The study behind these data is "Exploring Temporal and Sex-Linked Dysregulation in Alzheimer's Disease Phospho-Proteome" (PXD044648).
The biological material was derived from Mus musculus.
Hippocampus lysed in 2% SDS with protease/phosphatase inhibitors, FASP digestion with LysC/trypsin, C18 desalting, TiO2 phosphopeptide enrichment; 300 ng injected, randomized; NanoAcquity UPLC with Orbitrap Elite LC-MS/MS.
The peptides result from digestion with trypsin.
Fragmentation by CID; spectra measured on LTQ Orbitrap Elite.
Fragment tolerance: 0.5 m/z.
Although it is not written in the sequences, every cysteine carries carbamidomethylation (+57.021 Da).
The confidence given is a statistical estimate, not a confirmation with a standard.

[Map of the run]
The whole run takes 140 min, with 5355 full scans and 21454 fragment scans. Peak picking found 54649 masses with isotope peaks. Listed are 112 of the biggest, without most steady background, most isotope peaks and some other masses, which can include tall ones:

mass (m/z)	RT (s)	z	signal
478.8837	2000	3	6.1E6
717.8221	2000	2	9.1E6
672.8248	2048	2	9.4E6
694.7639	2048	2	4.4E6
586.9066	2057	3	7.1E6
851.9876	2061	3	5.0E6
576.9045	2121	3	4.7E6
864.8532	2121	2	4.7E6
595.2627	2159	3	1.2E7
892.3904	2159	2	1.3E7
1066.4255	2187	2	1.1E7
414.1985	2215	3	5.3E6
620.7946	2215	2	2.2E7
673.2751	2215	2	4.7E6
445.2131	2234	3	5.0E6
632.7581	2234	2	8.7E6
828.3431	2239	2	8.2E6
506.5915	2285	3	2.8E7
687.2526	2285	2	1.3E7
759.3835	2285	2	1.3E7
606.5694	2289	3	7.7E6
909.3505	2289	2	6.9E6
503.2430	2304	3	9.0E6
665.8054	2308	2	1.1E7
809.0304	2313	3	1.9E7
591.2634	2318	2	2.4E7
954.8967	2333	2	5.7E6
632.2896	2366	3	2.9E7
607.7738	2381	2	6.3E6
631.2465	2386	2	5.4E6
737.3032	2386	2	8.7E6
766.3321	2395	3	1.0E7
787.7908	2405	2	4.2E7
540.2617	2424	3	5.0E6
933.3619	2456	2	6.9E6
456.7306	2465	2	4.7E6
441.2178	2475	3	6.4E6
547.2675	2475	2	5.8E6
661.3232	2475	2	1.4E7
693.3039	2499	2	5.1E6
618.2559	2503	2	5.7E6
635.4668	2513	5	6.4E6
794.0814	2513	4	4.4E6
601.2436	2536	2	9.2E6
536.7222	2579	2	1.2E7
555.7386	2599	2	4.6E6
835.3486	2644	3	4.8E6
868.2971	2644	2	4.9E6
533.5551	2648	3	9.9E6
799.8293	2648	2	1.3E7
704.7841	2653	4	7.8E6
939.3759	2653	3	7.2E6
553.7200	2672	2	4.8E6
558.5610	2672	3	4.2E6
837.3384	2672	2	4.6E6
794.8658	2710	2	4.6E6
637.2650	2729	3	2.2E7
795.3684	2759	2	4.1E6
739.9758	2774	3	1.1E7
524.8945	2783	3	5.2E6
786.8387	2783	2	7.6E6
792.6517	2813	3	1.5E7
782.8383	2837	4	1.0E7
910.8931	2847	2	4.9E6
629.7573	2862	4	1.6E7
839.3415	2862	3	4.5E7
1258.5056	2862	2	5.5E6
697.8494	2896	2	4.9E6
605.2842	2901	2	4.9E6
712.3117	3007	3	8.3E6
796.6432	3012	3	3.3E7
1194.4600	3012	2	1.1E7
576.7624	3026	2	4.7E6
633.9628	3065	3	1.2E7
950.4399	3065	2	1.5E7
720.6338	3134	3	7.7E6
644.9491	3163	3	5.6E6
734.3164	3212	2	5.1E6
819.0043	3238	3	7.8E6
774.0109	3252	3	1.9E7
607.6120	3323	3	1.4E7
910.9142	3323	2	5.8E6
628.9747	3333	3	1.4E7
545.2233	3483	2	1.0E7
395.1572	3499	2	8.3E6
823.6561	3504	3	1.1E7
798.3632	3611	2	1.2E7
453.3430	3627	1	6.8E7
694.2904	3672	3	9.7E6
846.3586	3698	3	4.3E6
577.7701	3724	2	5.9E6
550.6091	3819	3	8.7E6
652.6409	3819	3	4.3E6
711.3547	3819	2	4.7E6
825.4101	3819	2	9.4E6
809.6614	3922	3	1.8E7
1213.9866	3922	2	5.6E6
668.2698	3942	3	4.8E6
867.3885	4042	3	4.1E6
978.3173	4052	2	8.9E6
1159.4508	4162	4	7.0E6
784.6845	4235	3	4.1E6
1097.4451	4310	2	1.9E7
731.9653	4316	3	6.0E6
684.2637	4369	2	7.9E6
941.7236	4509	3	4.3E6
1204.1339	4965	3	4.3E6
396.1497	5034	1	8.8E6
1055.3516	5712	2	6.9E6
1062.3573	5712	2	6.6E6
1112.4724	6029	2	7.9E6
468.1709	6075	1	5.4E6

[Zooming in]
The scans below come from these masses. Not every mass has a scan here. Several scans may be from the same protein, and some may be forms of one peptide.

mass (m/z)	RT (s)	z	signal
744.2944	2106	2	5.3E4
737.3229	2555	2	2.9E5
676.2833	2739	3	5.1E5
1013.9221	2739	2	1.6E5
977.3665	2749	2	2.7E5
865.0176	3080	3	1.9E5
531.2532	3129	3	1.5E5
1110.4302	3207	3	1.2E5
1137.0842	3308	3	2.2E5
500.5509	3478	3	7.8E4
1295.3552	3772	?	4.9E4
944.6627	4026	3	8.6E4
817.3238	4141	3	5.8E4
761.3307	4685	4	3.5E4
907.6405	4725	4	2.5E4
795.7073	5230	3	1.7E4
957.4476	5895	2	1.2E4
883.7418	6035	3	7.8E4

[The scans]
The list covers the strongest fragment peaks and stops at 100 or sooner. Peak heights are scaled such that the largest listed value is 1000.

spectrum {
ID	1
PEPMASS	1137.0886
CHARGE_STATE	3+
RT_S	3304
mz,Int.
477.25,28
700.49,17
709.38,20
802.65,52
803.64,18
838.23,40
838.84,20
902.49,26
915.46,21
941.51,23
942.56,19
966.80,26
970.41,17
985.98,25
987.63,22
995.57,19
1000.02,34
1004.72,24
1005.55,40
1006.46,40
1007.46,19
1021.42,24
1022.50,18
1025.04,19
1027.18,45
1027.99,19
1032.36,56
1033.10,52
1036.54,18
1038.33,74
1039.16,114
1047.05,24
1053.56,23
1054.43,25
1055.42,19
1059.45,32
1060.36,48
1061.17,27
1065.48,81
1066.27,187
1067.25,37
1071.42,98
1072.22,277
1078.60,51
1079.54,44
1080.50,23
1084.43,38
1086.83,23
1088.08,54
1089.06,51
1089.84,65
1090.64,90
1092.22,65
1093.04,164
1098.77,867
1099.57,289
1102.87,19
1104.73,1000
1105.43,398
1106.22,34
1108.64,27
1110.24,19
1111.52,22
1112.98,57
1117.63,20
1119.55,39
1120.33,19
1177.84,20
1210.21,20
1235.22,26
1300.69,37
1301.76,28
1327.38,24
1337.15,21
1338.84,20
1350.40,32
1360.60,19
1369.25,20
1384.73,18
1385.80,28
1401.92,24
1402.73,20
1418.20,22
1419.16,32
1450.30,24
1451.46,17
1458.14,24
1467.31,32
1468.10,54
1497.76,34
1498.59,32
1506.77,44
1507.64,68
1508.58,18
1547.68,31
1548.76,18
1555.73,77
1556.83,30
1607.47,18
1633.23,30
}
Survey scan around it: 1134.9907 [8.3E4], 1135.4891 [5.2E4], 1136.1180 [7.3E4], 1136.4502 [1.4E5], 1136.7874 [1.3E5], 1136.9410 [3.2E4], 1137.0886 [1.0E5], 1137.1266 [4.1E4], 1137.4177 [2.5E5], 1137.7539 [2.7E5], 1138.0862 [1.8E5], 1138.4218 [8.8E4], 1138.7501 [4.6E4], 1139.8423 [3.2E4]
Match: TPTPLMANDS[Phospho]TETS[Phospho]EAGEEEEDHEGDSENK
ID confidence: low
Lower-ranked matches: TPTPLMANDS[Phospho]TET[Phospho]SEAGEEEEDHEGDSENK [very low]; TPTPLMANDST[Phospho]ETS[Phospho]EAGEEEEDHEGDSENK [very low]; TPTPLMANDSTET[Phospho]S[Phospho]EAGEEEEDHEGDSENK [very low]
Source protein: Synaptic vesicle membrane protein VAT-1 homolog-like (Vat1l, Q80TB8), if the peptide is right
Fragment ions for the first candidate: 477.25 y4, 902.49 y16(2+), 915.46 y8, 941.51 b9, 985.98 y17(2+), 1065.48 y28-H2O(3+) or y28-NH3(3+), 1071.42 y28(3+), 1090.64 b10-H2O, 1104.73 precursor-H3PO4(3+), 1108.64 b10, 1111.52 b11-H3PO4, 1300.69 y23-H3PO4(2+), 1418.20 b26-H3PO4(2+), 1555.73 y27(2+)

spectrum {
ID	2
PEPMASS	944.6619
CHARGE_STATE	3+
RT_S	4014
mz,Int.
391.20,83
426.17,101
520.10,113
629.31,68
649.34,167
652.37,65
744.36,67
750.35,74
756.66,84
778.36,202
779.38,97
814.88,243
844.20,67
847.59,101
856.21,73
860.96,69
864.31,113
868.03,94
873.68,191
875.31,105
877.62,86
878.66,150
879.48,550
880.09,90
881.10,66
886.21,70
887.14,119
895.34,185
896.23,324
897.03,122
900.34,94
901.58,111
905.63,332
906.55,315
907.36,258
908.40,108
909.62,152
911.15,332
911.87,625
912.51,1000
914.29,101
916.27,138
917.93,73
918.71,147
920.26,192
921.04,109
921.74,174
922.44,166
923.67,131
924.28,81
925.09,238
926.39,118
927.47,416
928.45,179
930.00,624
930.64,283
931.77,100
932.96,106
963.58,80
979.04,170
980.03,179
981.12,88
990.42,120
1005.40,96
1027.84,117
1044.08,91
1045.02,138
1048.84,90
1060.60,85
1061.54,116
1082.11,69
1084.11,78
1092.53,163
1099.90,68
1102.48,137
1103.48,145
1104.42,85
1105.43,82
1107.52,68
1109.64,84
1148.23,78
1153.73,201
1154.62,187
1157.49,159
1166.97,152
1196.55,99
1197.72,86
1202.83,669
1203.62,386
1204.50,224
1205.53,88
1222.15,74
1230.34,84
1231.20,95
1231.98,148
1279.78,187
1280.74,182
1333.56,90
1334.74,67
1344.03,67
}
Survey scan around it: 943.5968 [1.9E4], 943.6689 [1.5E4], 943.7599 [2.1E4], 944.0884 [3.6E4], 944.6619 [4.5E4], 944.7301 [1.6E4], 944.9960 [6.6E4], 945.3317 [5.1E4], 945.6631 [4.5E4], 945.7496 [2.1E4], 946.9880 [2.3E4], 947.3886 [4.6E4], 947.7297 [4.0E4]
Match: VSALEEDMDDVES[Phospho]S[Phospho]EEEEEEDEK
ID confidence: very high
Source protein: Pre-mRNA-splicing factor 38A (Prpf38a, Q4FK66)
Fragment ions: 391.20 y3, 520.10 y4, 629.31 b6, 649.34 y5, 744.36 b7, 750.35 y11(2+), 778.36 y6, 779.38 y6 M+1, 814.88 y12(2+), 864.31 y13(2+), 875.31 b8, 911.87 precursor-H3PO4(3+), 914.29 b16-H3PO4(2+), 921.74 y14(2+), 963.58 b16(2+), 990.42 b9, 1027.84 b17(2+), 1045.02 y16(2+), 1092.53 b18(2+), 1102.48 y17(2+), 1166.97 y18(2+), 1333.56 b12, 1334.74 b12 M+1

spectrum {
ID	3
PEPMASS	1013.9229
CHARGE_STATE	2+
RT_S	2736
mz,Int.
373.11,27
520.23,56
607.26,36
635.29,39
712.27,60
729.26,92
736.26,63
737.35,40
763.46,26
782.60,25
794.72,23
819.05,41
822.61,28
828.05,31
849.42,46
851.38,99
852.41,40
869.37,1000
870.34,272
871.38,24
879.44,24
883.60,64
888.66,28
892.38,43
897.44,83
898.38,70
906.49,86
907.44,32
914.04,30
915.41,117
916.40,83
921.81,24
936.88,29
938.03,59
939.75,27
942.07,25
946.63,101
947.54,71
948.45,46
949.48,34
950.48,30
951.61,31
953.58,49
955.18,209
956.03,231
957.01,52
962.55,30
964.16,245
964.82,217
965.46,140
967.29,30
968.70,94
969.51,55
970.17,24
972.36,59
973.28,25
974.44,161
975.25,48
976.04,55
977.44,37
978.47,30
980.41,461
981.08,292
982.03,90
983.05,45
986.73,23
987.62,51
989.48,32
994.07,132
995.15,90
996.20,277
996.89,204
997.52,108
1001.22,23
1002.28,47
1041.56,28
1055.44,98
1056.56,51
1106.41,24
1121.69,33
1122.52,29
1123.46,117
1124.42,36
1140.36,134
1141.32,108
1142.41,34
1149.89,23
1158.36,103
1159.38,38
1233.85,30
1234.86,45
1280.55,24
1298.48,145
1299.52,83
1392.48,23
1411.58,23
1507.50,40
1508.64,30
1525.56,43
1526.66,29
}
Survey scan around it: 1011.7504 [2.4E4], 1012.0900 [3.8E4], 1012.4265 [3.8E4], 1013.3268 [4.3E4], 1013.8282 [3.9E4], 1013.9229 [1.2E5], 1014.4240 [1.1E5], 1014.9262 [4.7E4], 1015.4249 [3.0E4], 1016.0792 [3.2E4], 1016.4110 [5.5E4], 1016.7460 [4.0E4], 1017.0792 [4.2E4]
Match: NEEENIY[Phospho]SVPHDSTQGK
ID confidence: very high
Source protein: Rho GTPase-activating protein 35 (Arhgap35, Q91YM2)
Fragment ions: 373.11 b3, 520.23 y5, 635.29 y6, 712.27 b6-NH3, 729.26 b6, 851.38 y8-H2O, 869.37 y8, 870.34 y8 M+1, 892.38 y15(2+), 955.18 b7-NH3, 972.36 b7, 973.28 b7 M+1, 1055.44 y10, 1056.56 y10 M+1, 1140.36 b9-H2O, 1158.36 b9, 1159.38 b9 M+1, 1280.55 y11-H2O, 1298.48 y11, 1299.52 y11 M+1, 1392.48 b11, 1411.58 y12, 1507.50 b12, 1525.56 y13, 1526.66 y13 M+1

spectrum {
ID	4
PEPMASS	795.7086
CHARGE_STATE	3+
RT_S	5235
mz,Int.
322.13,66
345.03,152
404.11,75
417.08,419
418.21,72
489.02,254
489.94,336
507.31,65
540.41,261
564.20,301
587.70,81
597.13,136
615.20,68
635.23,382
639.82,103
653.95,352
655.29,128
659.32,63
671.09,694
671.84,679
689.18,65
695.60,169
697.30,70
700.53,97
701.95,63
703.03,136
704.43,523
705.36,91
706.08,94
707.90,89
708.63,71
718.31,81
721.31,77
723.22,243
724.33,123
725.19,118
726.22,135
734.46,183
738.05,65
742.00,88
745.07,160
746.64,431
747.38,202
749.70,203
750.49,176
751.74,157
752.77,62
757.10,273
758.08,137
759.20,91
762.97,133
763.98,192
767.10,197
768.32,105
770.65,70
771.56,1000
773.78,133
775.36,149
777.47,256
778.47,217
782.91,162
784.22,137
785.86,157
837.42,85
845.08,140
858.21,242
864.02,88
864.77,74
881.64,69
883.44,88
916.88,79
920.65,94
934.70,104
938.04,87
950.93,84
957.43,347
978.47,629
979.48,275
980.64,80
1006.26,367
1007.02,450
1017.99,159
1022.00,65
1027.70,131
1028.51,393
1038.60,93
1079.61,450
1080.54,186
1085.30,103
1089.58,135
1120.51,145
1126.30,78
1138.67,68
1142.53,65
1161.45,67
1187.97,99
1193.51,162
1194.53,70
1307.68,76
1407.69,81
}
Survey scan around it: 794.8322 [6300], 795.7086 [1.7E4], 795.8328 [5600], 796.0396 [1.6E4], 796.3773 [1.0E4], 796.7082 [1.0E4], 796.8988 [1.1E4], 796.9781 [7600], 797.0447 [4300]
Match: VAS[Phospho]LQEELQDITPEEEIAYK
ID confidence: high
Source protein: Ankyrin repeat domain-containing protein 34B (Ankrd34b, Q3UUF8)
Fragment ions: 489.94 y8(2+), 597.13 y10(2+) or b10(2+), 653.95 b11(2+), 655.29 b12-H3PO4(2+), 704.43 b12(2+), 718.31 y12(2+), 734.46 y6-H2O, 775.36 y13(2+), 837.42 b7, 978.47 y8, 979.48 y8 M+1, 1038.60 b18(2+), 1079.61 y9, 1080.54 y9 M+1, 1193.51 b10, 1194.53 b10 M+1, 1307.68 y11, 1407.69 b12

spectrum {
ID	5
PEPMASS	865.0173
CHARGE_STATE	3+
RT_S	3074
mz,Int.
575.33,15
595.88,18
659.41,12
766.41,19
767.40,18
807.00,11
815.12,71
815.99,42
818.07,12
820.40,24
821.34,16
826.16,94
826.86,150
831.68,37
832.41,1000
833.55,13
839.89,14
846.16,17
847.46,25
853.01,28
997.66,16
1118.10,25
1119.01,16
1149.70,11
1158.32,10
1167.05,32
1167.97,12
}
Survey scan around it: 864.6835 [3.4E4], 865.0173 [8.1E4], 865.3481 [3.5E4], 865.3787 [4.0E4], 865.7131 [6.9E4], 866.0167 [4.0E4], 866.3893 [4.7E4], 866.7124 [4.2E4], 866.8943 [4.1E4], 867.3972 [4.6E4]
Match: unidentified

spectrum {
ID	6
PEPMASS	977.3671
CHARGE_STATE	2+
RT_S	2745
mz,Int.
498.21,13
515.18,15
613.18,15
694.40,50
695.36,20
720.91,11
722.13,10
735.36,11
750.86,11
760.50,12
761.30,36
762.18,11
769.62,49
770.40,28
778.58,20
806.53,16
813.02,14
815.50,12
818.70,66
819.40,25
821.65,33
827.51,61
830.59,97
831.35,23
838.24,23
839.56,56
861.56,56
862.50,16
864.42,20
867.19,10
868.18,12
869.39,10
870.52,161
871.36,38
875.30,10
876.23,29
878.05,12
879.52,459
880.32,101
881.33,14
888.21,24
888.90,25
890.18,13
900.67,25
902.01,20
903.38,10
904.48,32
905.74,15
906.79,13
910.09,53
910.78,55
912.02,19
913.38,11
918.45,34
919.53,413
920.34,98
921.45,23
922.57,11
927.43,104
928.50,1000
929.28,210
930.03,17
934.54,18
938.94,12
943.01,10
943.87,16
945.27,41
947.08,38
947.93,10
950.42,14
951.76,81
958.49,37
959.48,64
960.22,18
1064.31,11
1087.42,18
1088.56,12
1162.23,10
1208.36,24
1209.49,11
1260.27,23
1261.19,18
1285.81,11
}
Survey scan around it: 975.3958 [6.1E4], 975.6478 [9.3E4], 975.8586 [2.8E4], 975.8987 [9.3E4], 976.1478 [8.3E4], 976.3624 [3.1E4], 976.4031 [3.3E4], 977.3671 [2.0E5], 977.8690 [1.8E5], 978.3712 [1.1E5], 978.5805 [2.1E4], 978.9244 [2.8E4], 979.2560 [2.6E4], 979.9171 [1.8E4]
Match: SDDS[Phospho]KS[Phospho]SS[Phospho]PEPVTHLK
ID confidence: low
Lower-ranked matches: SDDS[Phospho]KSS[Phospho]S[Phospho]PEPVTHLK [very low]; SDDS[Phospho]KS[Phospho]S[Phospho]SPEPVTHLK [very low]
Source protein: Rho GTPase-activating protein 1 (Arhgap1, Q5FWK3)
Fragment ions for the first candidate: 515.18 b5-H3PO4, 694.40 y6, 695.36 y6 M+1, 827.51 y14-H3PO4(2+), 928.50 precursor-H3PO4(2+), 1260.27 b10, 1261.19 b10 M+1

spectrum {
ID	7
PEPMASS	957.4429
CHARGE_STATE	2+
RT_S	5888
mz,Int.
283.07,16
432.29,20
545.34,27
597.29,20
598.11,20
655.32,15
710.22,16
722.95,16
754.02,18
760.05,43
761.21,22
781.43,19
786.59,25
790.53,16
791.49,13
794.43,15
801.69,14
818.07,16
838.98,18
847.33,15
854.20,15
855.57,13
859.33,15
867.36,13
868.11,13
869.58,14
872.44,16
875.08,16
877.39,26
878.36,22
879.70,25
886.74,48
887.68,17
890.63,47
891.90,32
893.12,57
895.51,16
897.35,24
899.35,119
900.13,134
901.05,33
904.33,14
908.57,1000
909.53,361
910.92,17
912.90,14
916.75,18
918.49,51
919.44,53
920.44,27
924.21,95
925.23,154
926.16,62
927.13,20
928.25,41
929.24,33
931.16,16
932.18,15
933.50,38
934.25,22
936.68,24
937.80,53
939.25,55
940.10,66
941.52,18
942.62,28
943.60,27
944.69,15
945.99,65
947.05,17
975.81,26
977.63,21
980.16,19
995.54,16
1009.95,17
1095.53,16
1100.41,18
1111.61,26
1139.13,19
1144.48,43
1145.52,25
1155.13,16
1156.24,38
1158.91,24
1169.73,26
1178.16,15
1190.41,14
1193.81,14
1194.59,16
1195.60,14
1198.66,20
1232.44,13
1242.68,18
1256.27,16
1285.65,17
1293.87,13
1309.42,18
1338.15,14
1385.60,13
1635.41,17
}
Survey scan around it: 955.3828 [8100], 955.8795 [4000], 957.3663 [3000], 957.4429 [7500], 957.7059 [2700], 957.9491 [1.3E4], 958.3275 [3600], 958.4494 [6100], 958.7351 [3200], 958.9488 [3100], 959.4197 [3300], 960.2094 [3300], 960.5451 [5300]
Match: no peptide assigned

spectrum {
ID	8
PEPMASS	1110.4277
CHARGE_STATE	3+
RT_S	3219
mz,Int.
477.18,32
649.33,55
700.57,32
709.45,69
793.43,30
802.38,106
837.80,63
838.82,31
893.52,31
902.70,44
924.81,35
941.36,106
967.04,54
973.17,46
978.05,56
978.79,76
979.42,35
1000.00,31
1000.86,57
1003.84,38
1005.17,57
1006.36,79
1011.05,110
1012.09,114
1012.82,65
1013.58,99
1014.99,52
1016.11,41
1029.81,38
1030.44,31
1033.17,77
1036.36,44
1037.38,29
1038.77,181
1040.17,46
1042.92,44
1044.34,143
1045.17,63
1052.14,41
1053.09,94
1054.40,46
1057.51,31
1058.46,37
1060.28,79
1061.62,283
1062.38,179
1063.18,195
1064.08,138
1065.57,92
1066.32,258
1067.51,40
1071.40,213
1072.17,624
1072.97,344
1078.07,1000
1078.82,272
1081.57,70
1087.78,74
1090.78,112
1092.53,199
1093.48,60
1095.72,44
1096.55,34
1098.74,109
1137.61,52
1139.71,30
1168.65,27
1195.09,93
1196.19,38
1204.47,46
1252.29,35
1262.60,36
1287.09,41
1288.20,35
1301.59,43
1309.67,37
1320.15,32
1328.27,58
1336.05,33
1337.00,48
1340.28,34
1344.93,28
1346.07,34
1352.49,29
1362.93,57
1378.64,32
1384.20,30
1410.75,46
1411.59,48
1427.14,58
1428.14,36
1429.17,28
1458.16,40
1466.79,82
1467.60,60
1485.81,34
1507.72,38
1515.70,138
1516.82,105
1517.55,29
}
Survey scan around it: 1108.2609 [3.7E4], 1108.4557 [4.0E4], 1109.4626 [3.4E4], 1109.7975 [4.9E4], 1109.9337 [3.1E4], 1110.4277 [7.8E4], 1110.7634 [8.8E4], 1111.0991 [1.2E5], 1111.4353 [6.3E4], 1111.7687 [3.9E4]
Match: TPTPLMANDSTETS[Phospho]EAGEEEEDHEGDSENK
ID confidence: low
Lower-ranked matches: TPTPLMANDSTET[Phospho]SEAGEEEEDHEGDSENK [very low]; TPTPLMANDS[Phospho]TETSEAGEEEEDHEGDSENK [very low]
Source protein: Synaptic vesicle membrane protein VAT-1 homolog-like (Vat1l, Q80TB8)
Fragment ions for the first candidate: 477.18 y4, 649.33 y6, 802.38 y14(2+), 941.36 b9, 1011.05 y27(3+), 1030.44 y9, 1044.34 y29-H3PO4(3+) or y28(3+), 1078.07 precursor-H3PO4(3+), 1195.09 y21(2+), 1466.79 y27-H3PO4(2+) or y26(2+), 1515.70 y27(2+)

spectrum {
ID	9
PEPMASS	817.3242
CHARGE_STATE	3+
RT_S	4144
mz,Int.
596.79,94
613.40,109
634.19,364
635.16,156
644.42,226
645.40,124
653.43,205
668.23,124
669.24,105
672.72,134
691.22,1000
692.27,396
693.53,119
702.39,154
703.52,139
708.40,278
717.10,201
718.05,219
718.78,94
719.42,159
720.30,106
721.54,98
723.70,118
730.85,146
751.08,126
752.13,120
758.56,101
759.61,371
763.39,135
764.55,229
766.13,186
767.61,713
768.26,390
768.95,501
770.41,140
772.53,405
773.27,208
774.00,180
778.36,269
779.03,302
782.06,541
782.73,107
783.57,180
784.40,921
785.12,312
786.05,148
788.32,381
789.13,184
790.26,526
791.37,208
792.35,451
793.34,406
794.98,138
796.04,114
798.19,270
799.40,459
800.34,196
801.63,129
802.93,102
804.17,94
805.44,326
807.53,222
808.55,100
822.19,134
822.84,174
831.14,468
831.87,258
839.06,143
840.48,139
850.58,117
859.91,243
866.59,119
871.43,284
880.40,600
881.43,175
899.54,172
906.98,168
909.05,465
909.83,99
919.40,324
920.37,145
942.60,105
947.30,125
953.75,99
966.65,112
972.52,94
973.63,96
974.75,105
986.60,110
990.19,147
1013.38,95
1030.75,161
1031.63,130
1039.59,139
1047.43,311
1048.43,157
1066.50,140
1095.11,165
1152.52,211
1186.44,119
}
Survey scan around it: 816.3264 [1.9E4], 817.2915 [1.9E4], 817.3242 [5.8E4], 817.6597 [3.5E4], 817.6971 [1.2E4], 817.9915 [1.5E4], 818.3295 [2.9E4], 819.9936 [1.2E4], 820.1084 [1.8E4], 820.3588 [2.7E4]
Match: RDS[Phospho]LTS[Phospho]PEDELGAEVGDEAGDK
ID confidence: moderate
Lower-ranked matches: RDSLT[Phospho]S[Phospho]PEDELGAEVGDEAGDK [very low]; RDS[Phospho]LT[Phospho]SPEDELGAEVGDEAGDK [very low]
Source protein: Protein FAM171A2 (Fam171a2, A2A699)
Fragment ions for the first candidate: 634.19 y6, 691.22 y7, 692.27 y7 M+1, 702.39 b11(2+), 730.85 b12(2+), 767.61 y15(2+), 782.06 b14-H3PO4(2+), 785.12 precursor-H3PO4(3+), 790.26 y8, 791.37 y8 M+1, 831.14 b14(2+) or b15-H3PO4(2+), 880.40 b15(2+), 899.54 y17(2+), 909.05 b16(2+), 919.40 y9, 920.37 y9 M+1, 1047.43 y11, 1048.43 y11 M+1, 1066.50 b19(2+), 1095.11 b20(2+), 1152.52 b21(2+)

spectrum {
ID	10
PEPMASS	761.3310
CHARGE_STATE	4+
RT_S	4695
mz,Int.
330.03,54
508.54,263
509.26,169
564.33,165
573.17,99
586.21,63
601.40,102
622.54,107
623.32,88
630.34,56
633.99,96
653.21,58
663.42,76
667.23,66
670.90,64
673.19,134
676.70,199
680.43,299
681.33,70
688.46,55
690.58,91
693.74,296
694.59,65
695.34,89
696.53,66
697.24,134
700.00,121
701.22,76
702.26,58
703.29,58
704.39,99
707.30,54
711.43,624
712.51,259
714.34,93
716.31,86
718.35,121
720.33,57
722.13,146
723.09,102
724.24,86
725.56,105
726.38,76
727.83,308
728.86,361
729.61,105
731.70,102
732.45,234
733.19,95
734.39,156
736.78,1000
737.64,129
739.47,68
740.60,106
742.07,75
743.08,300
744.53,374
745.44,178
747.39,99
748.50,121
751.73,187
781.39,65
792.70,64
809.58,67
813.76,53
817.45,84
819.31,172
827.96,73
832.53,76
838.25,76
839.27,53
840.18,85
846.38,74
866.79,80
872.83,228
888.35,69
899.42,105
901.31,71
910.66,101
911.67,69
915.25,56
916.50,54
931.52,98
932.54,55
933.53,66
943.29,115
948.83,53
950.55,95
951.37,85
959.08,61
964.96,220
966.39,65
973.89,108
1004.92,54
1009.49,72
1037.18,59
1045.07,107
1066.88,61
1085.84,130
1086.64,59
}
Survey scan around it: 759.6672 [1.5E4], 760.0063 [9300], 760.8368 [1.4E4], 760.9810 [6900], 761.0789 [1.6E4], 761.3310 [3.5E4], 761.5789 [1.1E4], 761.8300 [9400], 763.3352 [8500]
Match: AGSPLCNS[Phospho]NLQDSEEDVEPPSYHLFR with an M+1 precursor
ID confidence: low
Lower-ranked matches: AGS[Phospho]PLCNSNLQDSEEDVEPPSYHLFR with an M+1 precursor [very low]; AGSPLCNSNLQDS[Phospho]EEDVEPPSYHLFR with an M+1 precursor [very low]
Source protein: Rho GTPase-activating protein 35 (Arhgap35, Q91YM2)
Fragment ions for the first candidate: 586.21 b6, 718.35 y5-NH3, 736.78 precursor-H3PO4(4+), 809.58 y13(2+), 899.42 b16(2+), 910.66 y15(2+) or y22(3+)

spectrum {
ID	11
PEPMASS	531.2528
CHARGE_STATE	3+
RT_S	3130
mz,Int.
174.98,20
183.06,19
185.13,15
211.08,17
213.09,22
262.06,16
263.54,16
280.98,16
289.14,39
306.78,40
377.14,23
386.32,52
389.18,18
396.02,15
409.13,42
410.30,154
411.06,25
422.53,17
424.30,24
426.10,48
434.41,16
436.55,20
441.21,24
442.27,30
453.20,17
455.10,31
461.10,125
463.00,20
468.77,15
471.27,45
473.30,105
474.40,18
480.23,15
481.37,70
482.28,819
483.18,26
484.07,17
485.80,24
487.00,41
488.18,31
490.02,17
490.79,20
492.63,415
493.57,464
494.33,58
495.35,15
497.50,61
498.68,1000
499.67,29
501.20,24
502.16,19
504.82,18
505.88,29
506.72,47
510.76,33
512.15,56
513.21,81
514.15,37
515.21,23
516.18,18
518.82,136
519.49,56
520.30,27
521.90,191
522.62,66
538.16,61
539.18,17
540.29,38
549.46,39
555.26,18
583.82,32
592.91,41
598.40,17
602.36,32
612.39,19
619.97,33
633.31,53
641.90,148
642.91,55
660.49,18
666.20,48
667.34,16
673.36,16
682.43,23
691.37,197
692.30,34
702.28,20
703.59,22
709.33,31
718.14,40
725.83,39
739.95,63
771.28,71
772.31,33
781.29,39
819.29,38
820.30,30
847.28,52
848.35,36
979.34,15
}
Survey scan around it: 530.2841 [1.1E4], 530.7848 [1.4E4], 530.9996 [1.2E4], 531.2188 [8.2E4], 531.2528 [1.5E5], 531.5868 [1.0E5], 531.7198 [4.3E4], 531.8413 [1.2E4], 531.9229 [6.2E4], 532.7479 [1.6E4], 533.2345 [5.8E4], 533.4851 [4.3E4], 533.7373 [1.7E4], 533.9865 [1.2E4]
Match: LPVSSS[Phospho]TSNLHVDR
ID confidence: low
Lower-ranked matches: LPVSS[Phospho]STSNLHVDR [very low]; LPVSSSTS[Phospho]NLHVDR [very low]; LPVS[Phospho]SSTSNLHVDR [very low]
Source protein: Tetratricopeptide repeat protein 7B (Ttc7b, E9Q6P5)
Fragment ions for the first candidate: 461.10 y13-H3PO4(3+) or y12(3+), 471.27 y8(2+), 493.57 y13(3+), 498.68 precursor-H3PO4(3+), 641.90 y11(2+), 691.37 y12(2+), 739.95 y13(2+)

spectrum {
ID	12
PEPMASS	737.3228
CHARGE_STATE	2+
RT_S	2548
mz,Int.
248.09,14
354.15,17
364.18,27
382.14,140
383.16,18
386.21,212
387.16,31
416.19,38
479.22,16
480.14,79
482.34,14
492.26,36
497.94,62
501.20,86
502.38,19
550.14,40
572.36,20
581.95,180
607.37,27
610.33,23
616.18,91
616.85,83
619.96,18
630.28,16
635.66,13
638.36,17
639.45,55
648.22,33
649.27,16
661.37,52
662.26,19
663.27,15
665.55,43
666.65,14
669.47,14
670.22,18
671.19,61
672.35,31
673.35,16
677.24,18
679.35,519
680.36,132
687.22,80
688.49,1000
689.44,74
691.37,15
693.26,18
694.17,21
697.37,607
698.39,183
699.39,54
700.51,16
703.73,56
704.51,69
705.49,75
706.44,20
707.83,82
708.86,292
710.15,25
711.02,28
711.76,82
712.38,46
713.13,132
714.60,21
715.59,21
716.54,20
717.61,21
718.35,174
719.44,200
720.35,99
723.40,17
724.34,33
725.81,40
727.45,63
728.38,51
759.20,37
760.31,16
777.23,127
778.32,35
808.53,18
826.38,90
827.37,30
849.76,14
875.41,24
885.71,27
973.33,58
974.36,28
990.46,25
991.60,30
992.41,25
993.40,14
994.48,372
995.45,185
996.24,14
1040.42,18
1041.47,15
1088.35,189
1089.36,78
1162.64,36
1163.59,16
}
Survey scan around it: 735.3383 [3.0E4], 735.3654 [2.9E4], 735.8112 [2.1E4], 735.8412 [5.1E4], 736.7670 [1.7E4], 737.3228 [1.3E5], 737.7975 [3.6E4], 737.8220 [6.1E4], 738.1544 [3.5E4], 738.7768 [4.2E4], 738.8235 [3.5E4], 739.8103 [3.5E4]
Match: SGS[Phospho]PAPAEPVDPNR
ID confidence: high
Source protein: BAI1-associated protein 3 (Baiap3, Q80TT2)
Fragment ions: 382.14 b5-H3PO4, 383.16 b5-H3PO4 M+1, 386.21 y3, 387.16 y3 M+1, 479.22 b6-H3PO4, 480.14 b5, 501.20 y4, 502.38 y4 M+1, 550.14 b7-H3PO4, 581.95 y11(2+), 648.22 b7, 649.27 b7 M+1, 679.35 b8-H3PO4 or y6-H2O, 688.49 precursor-H3PO4(2+), 697.37 y6, 698.39 y6 M+1, 759.20 b8-H2O, 760.31 b8-H2O M+1, 777.23 b8, 778.32 b8 M+1, 826.38 y7, 827.37 y7 M+1, 875.41 b10-H3PO4, 973.33 b10, 974.36 b10 M+1, 990.46 b11-H3PO4, 994.48 y9, 995.45 y9 M+1, 1088.35 b11, 1089.36 b11 M+1, 1162.64 y11, 1163.59 y11 M+1

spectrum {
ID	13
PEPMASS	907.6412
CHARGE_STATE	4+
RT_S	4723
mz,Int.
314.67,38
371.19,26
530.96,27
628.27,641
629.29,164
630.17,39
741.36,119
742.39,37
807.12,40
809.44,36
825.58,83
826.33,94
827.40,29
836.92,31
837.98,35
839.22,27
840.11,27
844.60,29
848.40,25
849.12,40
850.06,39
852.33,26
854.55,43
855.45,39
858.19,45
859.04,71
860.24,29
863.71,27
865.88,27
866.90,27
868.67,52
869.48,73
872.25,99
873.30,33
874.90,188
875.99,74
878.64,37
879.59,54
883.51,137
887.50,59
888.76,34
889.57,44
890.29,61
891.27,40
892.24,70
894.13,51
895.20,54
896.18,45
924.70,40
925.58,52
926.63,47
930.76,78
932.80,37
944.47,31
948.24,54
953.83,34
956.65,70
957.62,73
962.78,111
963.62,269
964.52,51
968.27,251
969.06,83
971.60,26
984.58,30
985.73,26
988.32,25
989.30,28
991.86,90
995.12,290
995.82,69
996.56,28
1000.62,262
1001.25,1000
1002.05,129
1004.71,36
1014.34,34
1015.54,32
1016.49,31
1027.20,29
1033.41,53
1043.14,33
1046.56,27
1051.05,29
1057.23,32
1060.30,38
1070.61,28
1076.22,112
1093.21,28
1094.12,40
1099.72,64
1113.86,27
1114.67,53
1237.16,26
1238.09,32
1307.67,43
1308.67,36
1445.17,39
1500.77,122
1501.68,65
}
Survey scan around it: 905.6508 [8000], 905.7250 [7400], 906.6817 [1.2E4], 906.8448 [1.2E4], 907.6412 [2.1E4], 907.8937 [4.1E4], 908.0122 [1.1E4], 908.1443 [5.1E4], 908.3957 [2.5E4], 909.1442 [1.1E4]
Match: RCKS[Phospho]DELQQQQGEEDGAGMEDAACLLPGADLR
ID confidence: high
Source protein: Transmembrane and coiled-coil domains protein 2 (Tmcc2, Q80W04)
Fragment ions: 628.27 y6, 741.36 y7, 742.39 y7 M+1, 854.55 y8, 859.04 y17(2+), 872.25 b23(3+), 883.51 precursor-H3PO4(4+), 968.27 b26-H3PO4(3+), 971.60 b17-H3PO4(2+), 1076.22 b29(3+), 1500.77 b26(2+)

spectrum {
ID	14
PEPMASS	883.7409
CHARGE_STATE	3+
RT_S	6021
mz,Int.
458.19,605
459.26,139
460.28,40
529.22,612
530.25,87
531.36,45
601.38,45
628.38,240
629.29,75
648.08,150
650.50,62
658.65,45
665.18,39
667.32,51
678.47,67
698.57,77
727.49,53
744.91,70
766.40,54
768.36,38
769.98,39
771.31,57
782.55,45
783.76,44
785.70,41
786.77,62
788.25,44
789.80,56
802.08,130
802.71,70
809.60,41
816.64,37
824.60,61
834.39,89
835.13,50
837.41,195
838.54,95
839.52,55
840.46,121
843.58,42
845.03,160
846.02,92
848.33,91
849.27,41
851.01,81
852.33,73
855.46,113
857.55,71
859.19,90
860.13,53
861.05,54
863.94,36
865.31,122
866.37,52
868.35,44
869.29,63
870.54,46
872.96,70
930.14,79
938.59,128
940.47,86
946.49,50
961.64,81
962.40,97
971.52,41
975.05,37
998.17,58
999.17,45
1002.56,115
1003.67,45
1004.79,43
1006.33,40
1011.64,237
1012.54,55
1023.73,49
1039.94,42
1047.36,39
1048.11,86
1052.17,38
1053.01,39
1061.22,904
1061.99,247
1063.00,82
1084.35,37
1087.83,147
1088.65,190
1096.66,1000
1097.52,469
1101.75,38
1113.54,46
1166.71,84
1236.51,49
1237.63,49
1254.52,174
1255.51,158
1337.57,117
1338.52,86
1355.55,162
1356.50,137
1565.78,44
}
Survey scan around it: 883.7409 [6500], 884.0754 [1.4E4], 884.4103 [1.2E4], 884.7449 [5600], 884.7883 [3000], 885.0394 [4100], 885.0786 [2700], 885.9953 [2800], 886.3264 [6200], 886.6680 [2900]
Match: TGLCS[Phospho]PEDNSLTPLLDEVVAPEGR
ID confidence: moderate
Lower-ranked matches: T[Phospho]GLCSPEDNSLTPLLDEVVAPEGR [very low]
Source protein: Protein FAM171A2 (Fam171a2, A2A699)
Fragment ions for the first candidate: 458.19 y4, 459.26 y4 M+1, 529.22 y5, 530.25 y5 M+1, 628.38 y6, 648.08 y12(2+), 698.57 y13(2+), 727.49 y7, 848.33 b16-H3PO4(2+), 855.46 y16(2+), 940.47 b8, 962.40 b17(2+) or b18-H3PO4(2+), 971.52 y9, 1002.56 b18-H2O(2+), 1011.64 b18(2+), 1061.22 b19(2+), 1096.66 b20(2+), 1236.51 b11-H2O, 1254.52 b11, 1255.51 b11 M+1, 1337.57 b12-H2O, 1338.52 b12-H2O M+1, 1355.55 b12, 1356.50 b12 M+1, 1565.78 b14

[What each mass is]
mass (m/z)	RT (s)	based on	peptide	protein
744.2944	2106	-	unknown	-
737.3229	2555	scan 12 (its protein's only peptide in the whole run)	SGS[Phospho]PAPAEPVDPNR	Baiap3 (rests on one peptide)
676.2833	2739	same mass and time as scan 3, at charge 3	NEEENIY[Phospho]SVPHDSTQGK	Arhgap35
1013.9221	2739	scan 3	NEEENIY[Phospho]SVPHDSTQGK	Arhgap35
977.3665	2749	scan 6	SDDS[Phospho]KS[Phospho]SS[Phospho]PEPVTHLK (site uncertain)	Arhgap1
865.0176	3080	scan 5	unknown	-
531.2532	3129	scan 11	LPVSSS[Phospho]TSNLHVDR (site uncertain)	Ttc7b
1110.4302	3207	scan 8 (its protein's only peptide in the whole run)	TPTPLMANDSTETS[Phospho]EAGEEEEDHEGDSENK (site uncertain)	Vat1l (rests on one peptide)
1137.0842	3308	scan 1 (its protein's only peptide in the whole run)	TPTPLMANDS[Phospho]TETS[Phospho]EAGEEEEDHEGDSENK (only a guess)	Vat1l, if the peptide is right (rests on one peptide)
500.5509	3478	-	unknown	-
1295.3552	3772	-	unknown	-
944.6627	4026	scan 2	VSALEEDMDDVES[Phospho]S[Phospho]EEEEEEDEK	Prpf38a
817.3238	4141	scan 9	RDS[Phospho]LTS[Phospho]PEDELGAEVGDEAGDK (site uncertain)	Fam171a2
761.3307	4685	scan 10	AGSPLCNS[Phospho]NLQDSEEDVEPPSYHLFR with an M+1 precursor (site uncertain)	Arhgap35
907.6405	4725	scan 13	RCKS[Phospho]DELQQQQGEEDGAGMEDAACLLPGADLR	Tmcc2
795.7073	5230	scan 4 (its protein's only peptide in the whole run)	VAS[Phospho]LQEELQDITPEEEIAYK	Ankrd34b (rests on one peptide)
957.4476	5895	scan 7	unknown	-
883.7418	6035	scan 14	TGLCS[Phospho]PEDNSLTPLLDEVVAPEGR (site uncertain)	Fam171a2

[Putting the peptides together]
- Scans 3 and 10: 2 peptides of Rho GTPase-activating protein 35 (Arhgap35, Q91YM2). These scans cover residues 973-998 and 1099-1115 of its 1499 residues.
- Scans 9 and 14: 2 peptides of Protein FAM171A2 (Fam171a2, A2A699). These scans cover residues 735-758 and 783-804 of its 822 residues.